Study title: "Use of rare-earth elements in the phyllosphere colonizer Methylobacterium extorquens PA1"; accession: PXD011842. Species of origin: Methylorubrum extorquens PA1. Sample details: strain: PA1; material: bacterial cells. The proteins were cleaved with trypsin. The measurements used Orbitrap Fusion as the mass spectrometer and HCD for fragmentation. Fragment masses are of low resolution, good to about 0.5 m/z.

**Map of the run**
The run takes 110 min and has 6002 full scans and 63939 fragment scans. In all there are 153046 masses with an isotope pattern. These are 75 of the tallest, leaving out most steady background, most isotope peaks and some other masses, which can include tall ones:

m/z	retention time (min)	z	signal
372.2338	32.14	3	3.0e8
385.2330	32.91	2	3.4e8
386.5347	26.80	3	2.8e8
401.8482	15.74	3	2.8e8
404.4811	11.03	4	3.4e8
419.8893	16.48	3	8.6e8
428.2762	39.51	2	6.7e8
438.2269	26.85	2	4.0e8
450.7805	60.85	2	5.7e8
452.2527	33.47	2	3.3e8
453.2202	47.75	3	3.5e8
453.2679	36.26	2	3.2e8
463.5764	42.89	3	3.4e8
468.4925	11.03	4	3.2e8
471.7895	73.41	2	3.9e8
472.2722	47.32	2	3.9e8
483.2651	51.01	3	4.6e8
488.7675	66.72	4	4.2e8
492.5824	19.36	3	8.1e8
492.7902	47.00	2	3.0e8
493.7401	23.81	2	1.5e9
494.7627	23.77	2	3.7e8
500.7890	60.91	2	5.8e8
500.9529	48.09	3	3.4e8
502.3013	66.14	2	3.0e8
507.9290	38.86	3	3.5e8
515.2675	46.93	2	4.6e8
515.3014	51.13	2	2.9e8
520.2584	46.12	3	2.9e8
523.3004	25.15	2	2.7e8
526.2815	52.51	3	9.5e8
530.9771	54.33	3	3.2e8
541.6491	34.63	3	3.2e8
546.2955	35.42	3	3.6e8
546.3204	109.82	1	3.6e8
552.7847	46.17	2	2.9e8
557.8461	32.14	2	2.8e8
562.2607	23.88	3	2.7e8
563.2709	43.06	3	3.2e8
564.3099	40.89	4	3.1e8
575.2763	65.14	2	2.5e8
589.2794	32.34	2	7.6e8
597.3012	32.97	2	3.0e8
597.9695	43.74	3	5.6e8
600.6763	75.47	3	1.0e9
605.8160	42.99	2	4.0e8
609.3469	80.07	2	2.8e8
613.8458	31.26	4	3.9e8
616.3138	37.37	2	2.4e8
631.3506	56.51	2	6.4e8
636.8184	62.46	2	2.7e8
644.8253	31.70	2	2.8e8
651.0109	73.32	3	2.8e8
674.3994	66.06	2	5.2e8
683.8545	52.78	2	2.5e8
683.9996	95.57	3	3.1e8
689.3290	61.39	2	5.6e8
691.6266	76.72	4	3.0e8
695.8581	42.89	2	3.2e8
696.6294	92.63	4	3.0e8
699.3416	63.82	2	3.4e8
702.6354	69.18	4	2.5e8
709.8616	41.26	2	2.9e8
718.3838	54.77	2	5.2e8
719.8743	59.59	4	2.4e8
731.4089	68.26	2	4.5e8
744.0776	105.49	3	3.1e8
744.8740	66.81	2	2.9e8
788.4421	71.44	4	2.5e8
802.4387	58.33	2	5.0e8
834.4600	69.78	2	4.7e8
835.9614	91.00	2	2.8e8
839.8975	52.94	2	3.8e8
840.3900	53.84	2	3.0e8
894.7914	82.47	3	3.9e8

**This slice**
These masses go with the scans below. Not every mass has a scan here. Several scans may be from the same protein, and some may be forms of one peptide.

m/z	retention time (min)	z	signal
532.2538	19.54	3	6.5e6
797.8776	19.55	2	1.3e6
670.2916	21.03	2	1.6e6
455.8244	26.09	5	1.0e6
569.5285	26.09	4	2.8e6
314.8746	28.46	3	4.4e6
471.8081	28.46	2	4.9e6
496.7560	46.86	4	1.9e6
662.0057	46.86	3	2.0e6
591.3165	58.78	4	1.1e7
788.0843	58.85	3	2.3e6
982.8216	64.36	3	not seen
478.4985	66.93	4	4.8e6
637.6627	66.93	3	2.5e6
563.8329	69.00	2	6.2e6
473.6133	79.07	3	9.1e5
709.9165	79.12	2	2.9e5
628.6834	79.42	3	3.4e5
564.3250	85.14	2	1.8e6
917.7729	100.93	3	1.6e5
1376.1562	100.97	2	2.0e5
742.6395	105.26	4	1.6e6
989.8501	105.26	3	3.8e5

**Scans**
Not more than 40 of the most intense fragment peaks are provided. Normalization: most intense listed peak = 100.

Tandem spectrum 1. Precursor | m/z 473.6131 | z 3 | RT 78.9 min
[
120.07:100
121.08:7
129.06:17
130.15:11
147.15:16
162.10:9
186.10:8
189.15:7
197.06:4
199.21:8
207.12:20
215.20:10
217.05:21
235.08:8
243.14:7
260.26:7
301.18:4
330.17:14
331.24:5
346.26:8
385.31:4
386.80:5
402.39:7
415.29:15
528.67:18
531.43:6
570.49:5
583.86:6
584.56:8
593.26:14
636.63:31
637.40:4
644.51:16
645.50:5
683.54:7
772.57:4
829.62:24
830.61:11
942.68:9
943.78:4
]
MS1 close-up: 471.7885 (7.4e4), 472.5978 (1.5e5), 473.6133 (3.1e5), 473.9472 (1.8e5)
Candidate: FSELIGKLEAALK
P(correct): 0.99
Protein: RNA polymerase sigma factor (ecfG, A0A1S1P3C6, Methylorubrum extorquens)
Matched peaks:
* 147.15 = y1
* 260.26 = y2
* 402.39 = y4
* 531.43 = y5
* 644.51 = y6
* 772.57 = y7
* 386.80 = y7^2
* 829.62 = y8
* 415.29 = y8^2
* 942.68 = y9
* 528.67 = y10^2
* 593.26 = y11^2
* 636.63 = y12^2
* 235.08 = b2
* 243.14 = y2-NH3
* 385.31 = y4-NH3
* 346.26 = b3-H2O
* 207.12 = a2
* 120.07 = immonium F
* 645.50 = y6 M+1
* 830.61 = y8 M+1
* 943.78 = y9 M+1

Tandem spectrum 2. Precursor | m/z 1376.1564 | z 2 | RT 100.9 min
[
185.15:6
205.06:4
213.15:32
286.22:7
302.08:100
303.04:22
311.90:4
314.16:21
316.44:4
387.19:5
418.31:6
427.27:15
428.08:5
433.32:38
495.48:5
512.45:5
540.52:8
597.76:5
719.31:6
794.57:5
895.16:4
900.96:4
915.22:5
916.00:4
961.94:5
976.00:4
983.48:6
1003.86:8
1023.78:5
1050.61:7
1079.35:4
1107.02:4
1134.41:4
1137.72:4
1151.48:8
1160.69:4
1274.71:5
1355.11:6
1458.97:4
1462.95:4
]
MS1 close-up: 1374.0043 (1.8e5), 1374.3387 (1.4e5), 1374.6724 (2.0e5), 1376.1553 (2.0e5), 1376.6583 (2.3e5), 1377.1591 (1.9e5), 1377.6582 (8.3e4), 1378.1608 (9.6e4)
Candidate: LAELLGYDEEDLSSDRLIQSAMPDA
P(correct): 0.90
Protein: RNA polymerase sigma factor (ecfG, A0A1S1P3C6, Methylorubrum extorquens)
Matched peaks:
* 205.06 = y2
* 302.08 = y3
* 433.32 = y4
* 719.31 = y7
* 185.15 = b2
* 314.16 = b3
* 427.27 = b4
* 540.52 = b5
* 286.22 = a3
* 512.45 = a5
* 1151.48 = b21-NH3^2 or b21-H2O^2
* 428.08 = b4 M+1

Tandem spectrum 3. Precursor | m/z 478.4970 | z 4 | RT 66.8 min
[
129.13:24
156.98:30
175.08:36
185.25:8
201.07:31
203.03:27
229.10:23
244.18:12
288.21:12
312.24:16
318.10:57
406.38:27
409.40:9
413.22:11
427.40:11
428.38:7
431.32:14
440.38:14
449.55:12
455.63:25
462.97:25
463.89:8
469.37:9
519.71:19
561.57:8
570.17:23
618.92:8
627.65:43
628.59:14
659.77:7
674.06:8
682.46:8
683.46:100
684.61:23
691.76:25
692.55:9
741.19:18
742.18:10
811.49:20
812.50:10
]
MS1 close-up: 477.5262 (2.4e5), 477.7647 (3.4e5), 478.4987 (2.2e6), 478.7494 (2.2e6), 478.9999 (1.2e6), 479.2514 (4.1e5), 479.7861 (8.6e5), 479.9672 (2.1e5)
Candidate: SDDLVQDTLLKGWQHR
P(correct): 0.99
Protein: RNA polymerase sigma factor (ecfG, A0A1S1P3C6, Methylorubrum extorquens)
Matched peaks:
* 312.24 = y2
* 440.38 = y3
* 683.46 = y5
* 811.49 = y6
* 406.38 = y6^2
* 462.97 = y7^2
* 519.71 = y8^2
* 570.17 = y9^2
* 627.65 = y10^2
* 691.76 = y11^2
* 741.19 = y12^2
* 203.03 = b2
* 318.10 = b3
* 431.32 = b4
* 682.46 = y11-H2O^2
* 185.25 = b2-H2O
* 413.22 = b4-H2O
* 175.08 = y1 or a2
* 684.61 = y5 M+1
* 812.50 = y6 M+1

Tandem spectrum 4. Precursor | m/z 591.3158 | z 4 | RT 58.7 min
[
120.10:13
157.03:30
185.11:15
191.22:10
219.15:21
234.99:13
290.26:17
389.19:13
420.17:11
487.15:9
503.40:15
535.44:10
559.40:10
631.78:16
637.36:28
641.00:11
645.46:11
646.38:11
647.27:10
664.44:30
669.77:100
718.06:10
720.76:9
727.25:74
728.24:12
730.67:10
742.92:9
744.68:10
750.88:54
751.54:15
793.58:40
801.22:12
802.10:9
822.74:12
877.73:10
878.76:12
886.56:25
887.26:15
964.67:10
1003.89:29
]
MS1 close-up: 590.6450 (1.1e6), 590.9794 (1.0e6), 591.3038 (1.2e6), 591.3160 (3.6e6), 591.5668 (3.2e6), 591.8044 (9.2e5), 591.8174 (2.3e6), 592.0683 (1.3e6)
Candidate: LATAPHQGDRLDVEDLQTALAK
P(correct): 0.90
Protein: RNA polymerase sigma factor (ecfG, A0A1S1P3C6, Methylorubrum extorquens)
Matched peaks:
* 503.40 = y5
* 793.58 = y14^2
* 822.74 = y15^2
* 886.56 = y16^2
* 637.36 = y17^3
* 1003.89 = y18^2
* 669.77 = y18^3
* 750.88 = y21^3
* 185.11 = b2
* 877.73 = y16-H2O^2
* 744.68 = y7 or y21-H2O^3

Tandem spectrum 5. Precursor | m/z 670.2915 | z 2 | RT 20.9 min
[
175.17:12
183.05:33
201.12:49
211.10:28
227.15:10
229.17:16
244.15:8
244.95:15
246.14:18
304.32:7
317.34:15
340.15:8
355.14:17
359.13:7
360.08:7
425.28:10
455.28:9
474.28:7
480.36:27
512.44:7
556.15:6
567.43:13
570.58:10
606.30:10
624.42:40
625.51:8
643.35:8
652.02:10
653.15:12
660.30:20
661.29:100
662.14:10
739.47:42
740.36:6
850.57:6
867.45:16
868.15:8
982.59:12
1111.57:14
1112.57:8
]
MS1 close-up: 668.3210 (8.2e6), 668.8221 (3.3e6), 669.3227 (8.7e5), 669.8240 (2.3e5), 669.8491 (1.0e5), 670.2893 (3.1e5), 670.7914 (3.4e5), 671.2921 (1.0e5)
Candidate: EVEDQDGSYAAR
P(correct): 0.99
Protein: RNA polymerase sigma factor (ecfG, A0A1S1P3C6, Methylorubrum extorquens)
Matched peaks:
* 175.17 = y1
* 246.14 = y2
* 317.34 = y3
* 480.36 = y4
* 567.43 = y5
* 624.42 = y6
* 739.47 = y7
* 867.45 = y8
* 982.59 = y9
* 1111.57 = y10
* 229.17 = b2
* 850.57 = y8-NH3
* 425.28 = y8-H2O^2
* 211.10 = b2-H2O
* 340.15 = b3-H2O
* 455.28 = b4-H2O
* 201.12 = a2
* 661.29 = prec-H2O^2
* 625.51 = y6 M+1
* 740.36 = y7 M+1
* 1112.57 = y10 M+1

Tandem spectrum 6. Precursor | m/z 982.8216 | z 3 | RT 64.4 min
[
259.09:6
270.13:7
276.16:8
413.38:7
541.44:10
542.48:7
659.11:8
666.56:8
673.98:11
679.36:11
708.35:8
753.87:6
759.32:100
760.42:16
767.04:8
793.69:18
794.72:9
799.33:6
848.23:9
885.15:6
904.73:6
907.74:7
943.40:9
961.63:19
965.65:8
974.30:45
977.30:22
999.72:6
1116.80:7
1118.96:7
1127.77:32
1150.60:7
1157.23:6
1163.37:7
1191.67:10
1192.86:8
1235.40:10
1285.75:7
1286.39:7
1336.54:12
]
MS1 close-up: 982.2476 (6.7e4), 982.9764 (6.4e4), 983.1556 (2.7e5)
Candidate: M[Oxidation]QTTSGAPILRQDLGVEETAESDNIVR
P(correct): 0.90
Protein: Uncharacterized protein (BK022_25520, A0A1S1P0E1, Methylorubrum extorquens)
Matched peaks:
* 1127.77 = y20^2
* 1163.37 = y21^2
* 1191.67 = y22^2
* 1235.40 = y23^2
* 1285.75 = y24^2
* 1336.54 = y25^2
* 276.16 = b2
* 708.35 = b13^2
* 793.69 = b15^2
* 907.74 = b17^2
* 259.09 = b2-NH3
* 1157.23 = b22-H2O^2

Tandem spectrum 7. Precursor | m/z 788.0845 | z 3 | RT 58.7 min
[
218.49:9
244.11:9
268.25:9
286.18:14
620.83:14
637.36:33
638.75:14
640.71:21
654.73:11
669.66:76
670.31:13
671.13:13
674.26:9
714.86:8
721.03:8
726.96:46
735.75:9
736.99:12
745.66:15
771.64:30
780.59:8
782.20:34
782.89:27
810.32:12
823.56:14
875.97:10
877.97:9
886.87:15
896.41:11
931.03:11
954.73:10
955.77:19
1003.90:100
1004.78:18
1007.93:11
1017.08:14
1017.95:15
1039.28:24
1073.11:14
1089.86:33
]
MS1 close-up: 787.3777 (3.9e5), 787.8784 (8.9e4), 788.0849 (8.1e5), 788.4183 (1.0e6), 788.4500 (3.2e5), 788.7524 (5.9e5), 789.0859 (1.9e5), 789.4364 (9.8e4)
Same neutral mass as scan 4, in a different charge state and at about the same time. Shared peaks include scan 4's y16^2, y17^3, y18^2 and y18^3.
Candidate: LATAPHQGDRLDVEDLQTALAK
P(correct): 0.90
Protein: RNA polymerase sigma factor (ecfG, A0A1S1P3C6, Methylorubrum extorquens)
Matched peaks:
* 886.87 = y16^2
* 637.36 = y17^3
* 1003.90 = y18^2
* 669.66 = y18^3
* 1039.28 = y19^2
* 1089.86 = y20^2
* 726.96 = y20^3
* 286.18 = b3
* 638.75 = b12^2
* 810.32 = b15^2
* 620.83 = b17^3
* 654.73 = b18^3
* 1073.11 = b20^2
* 268.25 = b3-H2O
* 782.20 = prec-H2O^3

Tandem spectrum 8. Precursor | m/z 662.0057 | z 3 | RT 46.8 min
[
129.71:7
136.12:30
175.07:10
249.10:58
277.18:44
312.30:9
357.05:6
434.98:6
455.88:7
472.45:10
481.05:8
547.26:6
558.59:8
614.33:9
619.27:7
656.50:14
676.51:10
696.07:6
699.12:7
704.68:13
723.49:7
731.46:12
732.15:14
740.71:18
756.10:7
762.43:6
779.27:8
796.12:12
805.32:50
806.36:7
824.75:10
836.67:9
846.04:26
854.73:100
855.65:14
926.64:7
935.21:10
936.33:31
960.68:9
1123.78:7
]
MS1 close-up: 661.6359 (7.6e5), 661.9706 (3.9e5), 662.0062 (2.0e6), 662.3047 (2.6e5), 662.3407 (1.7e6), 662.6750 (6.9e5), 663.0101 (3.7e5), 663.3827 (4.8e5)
Candidate: LYVEQDIYHNGQLVHR
P(correct): 0.99
Protein: Uncharacterized protein (BK022_25520, A0A1S1P0E1, Methylorubrum extorquens)
Matched peaks:
* 175.07 = y1
* 312.30 = y2
* 960.68 = y8
* 481.05 = y8^2
* 1123.78 = y9
* 619.27 = y10^2
* 676.51 = y11^2
* 740.71 = y12^2
* 805.32 = y13^2
* 854.73 = y14^2
* 936.33 = y15^2
* 277.18 = b2
* 796.12 = y13-H2O^2
* 249.10 = a2
* 656.50 = prec-H2O^3
* 136.12 = immonium Y

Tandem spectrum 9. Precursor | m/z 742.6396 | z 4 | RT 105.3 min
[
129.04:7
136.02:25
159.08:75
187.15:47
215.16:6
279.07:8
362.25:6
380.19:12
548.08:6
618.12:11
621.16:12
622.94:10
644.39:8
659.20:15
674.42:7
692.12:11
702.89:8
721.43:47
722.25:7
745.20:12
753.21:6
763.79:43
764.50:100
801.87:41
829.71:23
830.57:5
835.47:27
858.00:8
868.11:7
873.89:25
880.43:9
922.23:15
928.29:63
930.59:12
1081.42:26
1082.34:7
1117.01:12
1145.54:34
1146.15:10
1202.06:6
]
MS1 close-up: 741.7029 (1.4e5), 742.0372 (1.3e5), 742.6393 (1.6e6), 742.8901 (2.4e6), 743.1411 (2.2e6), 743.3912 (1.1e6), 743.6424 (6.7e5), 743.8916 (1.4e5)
Candidate: SVYDTLGAGEDTPSRFSELIGKLEAALK
P(correct): 0.90
Protein: RNA polymerase sigma factor (ecfG, A0A1S1P3C6, Methylorubrum extorquens)
Matched peaks:
* 644.39 = y6
* 829.71 = y8
* 880.43 = y16^2
* 930.59 = y17^2
* 659.20 = y18^3
* 1081.42 = y20^2
* 721.43 = y20^3
* 1117.01 = y21^2
* 1145.54 = y22^2
* 763.79 = y22^3
* 1202.06 = y23^2
* 801.87 = y23^3
* 835.47 = y24^3
* 928.29 = y26^3
* 187.15 = b2
* 129.04 = y1-H2O
* 548.08 = b5-H2O
* 159.08 = a2
* 873.89 = y25^3 or b25-H2O^3
* 136.02 = immonium Y
* 830.57 = y8 M+1

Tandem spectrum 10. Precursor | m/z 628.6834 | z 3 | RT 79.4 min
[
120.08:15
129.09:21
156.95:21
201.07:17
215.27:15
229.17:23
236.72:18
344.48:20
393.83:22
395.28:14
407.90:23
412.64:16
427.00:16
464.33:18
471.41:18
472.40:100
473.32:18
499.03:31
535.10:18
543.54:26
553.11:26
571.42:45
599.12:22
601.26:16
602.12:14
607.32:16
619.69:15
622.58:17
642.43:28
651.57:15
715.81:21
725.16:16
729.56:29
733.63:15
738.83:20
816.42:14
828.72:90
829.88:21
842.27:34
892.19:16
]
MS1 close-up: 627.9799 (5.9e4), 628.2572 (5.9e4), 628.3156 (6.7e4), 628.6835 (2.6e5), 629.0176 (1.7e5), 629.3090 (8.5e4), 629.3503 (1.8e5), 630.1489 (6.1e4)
Candidate: IDPEFRNGLLSAVPSLR
P(correct): 0.99
Protein: RNA polymerase sigma factor (ecfG, A0A1S1P3C6, Methylorubrum extorquens)
Matched peaks:
* 472.40 = y4
* 236.72 = y4^2
* 571.42 = y5
* 642.43 = y6
* 729.56 = y7
* 715.81 = y13^2
* 828.72 = y15^2
* 229.17 = b2
* 120.08 = immonium F
* 473.32 = y4 M+1

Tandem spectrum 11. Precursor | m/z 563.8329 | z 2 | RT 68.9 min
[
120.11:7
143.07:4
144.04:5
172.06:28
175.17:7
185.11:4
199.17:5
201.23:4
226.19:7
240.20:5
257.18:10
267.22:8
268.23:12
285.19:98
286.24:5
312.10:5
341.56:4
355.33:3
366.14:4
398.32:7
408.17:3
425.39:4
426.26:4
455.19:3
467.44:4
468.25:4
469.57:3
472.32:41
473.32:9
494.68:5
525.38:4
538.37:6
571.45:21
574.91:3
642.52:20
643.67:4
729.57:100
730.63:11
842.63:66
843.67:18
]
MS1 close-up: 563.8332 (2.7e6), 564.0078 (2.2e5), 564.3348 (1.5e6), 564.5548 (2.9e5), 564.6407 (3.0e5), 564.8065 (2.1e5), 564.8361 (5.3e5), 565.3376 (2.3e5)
Relative to scan 10, the neutral mass is about 757.38 Da lighter. Recurring here: scan 10's y4, y5, y6 and y7.
Candidate: NGLLSAVPSLR
P(correct): 0.99
Protein: RNA polymerase sigma factor (ecfG, A0A1S1P3C6, Methylorubrum extorquens)
Matched peaks:
* 175.17 = y1
* 472.32 = y4
* 571.45 = y5
* 642.52 = y6
* 729.57 = y7
* 842.63 = y8
* 172.06 = b2
* 285.19 = b3
* 398.32 = b4
* 267.22 = b3-H2O
* 268.23 = b3-NH3
* 467.44 = b5-H2O
* 538.37 = b6-H2O
* 257.18 = a3
* 473.32 = y4 M+1
* 643.67 = y6 M+1
* 730.63 = y7 M+1
* 843.67 = y8 M+1

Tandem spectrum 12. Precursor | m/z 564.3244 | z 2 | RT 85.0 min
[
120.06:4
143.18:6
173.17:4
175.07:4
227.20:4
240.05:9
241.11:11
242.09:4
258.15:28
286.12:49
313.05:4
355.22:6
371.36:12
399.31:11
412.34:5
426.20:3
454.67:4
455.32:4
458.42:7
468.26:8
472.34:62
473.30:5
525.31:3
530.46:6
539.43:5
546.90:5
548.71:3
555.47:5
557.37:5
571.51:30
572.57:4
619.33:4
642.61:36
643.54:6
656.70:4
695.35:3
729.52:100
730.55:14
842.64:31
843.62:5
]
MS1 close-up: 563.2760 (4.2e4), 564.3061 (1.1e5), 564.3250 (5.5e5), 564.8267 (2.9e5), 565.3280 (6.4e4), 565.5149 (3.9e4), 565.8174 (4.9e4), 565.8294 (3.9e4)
Relative to scan 11, this peptide measures about 0.98 Da heavier. The peaks in common include scan 11's y1, y4, y5, y6, y7 and y8.
Candidate: N[Deamidated]GLLSAVPSLR
P(correct): 0.99
Protein: RNA polymerase sigma factor (ecfG, A0A1S1P3C6, Methylorubrum extorquens)
Matched peaks:
* 175.07 = y1
* 472.34 = y4
* 571.51 = y5
* 642.61 = y6
* 729.52 = y7
* 842.64 = y8
* 173.17 = b2
* 286.12 = b3
* 399.31 = b4
* 557.37 = b6
* 455.32 = y4-NH3
* 468.26 = b5-H2O
* 539.43 = b6-H2O
* 258.15 = a3
* 371.36 = a4
* 458.42 = a5
* 555.47 = prec-H2O^2
* 473.30 = y4 M+1
* 572.57 = y5 M+1
* 643.54 = y6 M+1
* 730.55 = y7 M+1
* 843.62 = y8 M+1

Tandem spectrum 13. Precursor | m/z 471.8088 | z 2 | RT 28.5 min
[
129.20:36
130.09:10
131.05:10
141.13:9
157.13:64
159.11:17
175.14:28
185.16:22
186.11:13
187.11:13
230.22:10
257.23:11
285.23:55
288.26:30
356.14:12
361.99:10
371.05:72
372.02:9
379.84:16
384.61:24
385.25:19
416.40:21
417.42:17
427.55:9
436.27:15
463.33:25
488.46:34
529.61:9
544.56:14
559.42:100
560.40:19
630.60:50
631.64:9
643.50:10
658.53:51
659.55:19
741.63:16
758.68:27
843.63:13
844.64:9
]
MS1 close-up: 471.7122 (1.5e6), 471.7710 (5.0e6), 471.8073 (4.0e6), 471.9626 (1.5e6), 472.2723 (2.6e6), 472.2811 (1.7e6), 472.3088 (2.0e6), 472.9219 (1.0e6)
Candidate: ALQTILKR
P(correct): 0.99
Protein: Uncharacterized protein (BK022_25520, A0A1S1P0E1, Methylorubrum extorquens)
Matched peaks:
* 175.14 = y1
* 416.40 = y3
* 529.61 = y4
* 630.60 = y5
* 758.68 = y6
* 379.84 = y6^2
* 436.27 = y7^2
* 185.16 = b2
* 741.63 = y6-NH3
* 157.13 = a2
* 285.23 = a3
* 631.64 = y5 M+1

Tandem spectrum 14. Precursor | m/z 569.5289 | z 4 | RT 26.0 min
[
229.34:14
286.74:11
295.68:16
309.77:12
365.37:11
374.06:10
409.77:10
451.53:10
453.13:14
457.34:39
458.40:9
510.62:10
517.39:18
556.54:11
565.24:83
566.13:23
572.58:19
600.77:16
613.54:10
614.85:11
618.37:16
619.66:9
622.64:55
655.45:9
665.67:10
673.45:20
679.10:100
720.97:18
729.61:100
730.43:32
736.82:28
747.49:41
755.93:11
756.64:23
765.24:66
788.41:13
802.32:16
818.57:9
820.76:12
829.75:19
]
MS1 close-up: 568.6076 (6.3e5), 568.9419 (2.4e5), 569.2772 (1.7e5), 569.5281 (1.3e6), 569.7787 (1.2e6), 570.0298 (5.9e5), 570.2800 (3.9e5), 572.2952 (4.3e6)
Candidate: MRNDTEATLDRPAMTDGRPK
P(correct): 0.99
Protein: RNA polymerase sigma factor (ecfG, A0A1S1P3C6, Methylorubrum extorquens)
Matched peaks:
* 457.34 = y4
* 229.34 = y4^2
* 572.58 = y5
* 673.45 = y6
* 622.64 = y11^2
* 679.10 = y12^2
* 729.61 = y13^2
* 765.24 = y14^2
* 510.62 = y14^3
* 829.75 = y15^2
* 517.39 = b4
* 618.37 = b5
* 309.77 = b5^2
* 747.49 = b6
* 818.57 = b7
* 736.82 = b13^2
* 802.32 = b14^2
* 655.45 = y6-H2O
* 458.40 = y4 M+1

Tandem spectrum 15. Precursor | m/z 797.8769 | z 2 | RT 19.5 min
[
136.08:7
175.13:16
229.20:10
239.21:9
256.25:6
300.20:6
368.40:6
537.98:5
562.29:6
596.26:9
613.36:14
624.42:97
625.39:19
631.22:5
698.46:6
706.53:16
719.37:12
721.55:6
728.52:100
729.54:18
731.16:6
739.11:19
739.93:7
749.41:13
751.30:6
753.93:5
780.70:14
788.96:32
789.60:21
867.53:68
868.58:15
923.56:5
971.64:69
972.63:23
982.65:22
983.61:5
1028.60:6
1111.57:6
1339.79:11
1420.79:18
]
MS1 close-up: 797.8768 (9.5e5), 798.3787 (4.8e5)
Against scan 5, this peptide measures about 255.17 Da heavier. Recurring here: that scan's y1, y6, y8, y9 and y10.
Candidate: VREVEDQDGSYAAR
P(correct): 0.99
Protein: RNA polymerase sigma factor (ecfG, A0A1S1P3C6, Methylorubrum extorquens)
Matched peaks:
* 175.13 = y1
* 624.42 = y6
* 867.53 = y8
* 982.65 = y9
* 1111.57 = y10
* 1339.79 = y12
* 256.25 = b2
* 613.36 = b5
* 728.52 = b6
* 971.64 = b8
* 1028.60 = b9
* 1420.79 = b13
* 229.20 = y2-NH3
* 300.20 = y3-NH3
* 721.55 = y7-H2O
* 239.21 = b2-NH3
* 368.40 = b3-NH3
* 596.26 = b5-NH3
* 788.96 = prec-H2O^2
* 136.08 = immonium Y
* 625.39 = y6 M+1
* 729.54 = b6 M+1
* 868.58 = y8 M+1
* 972.63 = b8 M+1
* 983.61 = y9 M+1

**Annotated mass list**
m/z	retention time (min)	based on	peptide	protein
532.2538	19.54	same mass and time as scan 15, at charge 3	VREVEDQDGSYAAR	ecfG
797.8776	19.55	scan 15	VREVEDQDGSYAAR	ecfG
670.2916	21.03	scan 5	EVEDQDGSYAAR	ecfG
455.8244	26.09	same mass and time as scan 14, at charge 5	MRNDTEATLDRPAMTDGRPK	ecfG
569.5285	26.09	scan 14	MRNDTEATLDRPAMTDGRPK	ecfG
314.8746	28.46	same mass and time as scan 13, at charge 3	ALQTILKR	Uncharacterized protein (A0A1S1P0E1)
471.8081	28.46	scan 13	ALQTILKR	Uncharacterized protein (A0A1S1P0E1)
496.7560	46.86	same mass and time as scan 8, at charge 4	LYVEQDIYHNGQLVHR	Uncharacterized protein (A0A1S1P0E1)
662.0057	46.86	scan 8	LYVEQDIYHNGQLVHR	Uncharacterized protein (A0A1S1P0E1)
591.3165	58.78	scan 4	LATAPHQGDRLDVEDLQTALAK	ecfG
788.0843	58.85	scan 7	LATAPHQGDRLDVEDLQTALAK	ecfG
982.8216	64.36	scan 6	M[Oxidation]QTTSGAPILRQDLGVEETAESDNIVR	Uncharacterized protein (A0A1S1P0E1)
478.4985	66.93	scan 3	SDDLVQDTLLKGWQHR	ecfG
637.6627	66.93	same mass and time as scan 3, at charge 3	SDDLVQDTLLKGWQHR	ecfG
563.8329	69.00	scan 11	NGLLSAVPSLR	ecfG
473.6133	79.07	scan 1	FSELIGKLEAALK	ecfG
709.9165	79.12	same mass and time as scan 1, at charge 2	FSELIGKLEAALK	ecfG
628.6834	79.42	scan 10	IDPEFRNGLLSAVPSLR	ecfG
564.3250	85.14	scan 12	N[Deamidated]GLLSAVPSLR	ecfG
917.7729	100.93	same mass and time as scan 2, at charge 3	LAELLGYDEEDLSSDRLIQSAMPDA	ecfG
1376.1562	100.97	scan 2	LAELLGYDEEDLSSDRLIQSAMPDA	ecfG
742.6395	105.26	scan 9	SVYDTLGAGEDTPSRFSELIGKLEAALK	ecfG
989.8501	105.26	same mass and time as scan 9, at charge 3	SVYDTLGAGEDTPSRFSELIGKLEAALK	ecfG

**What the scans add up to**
- Scans 1, 2, 3, 4, 5, 7, 9, 10, 11, 12, 14 and 15: 10 peptides of RNA polymerase sigma factor (ecfG, A0A1S1P3C6, Methylorubrum extorquens). These scans cover residues 1-20, 35-62, 68-84, 97-112, 141-176 and 220-244 of its 244 residues.
- Scans 6, 8 and 13: 3 peptides of Uncharacterized protein (BK022_25520, A0A1S1P0E1, Methylorubrum extorquens). These scans cover residues 1-27, 33-48 and 61-68 of its 71 residues.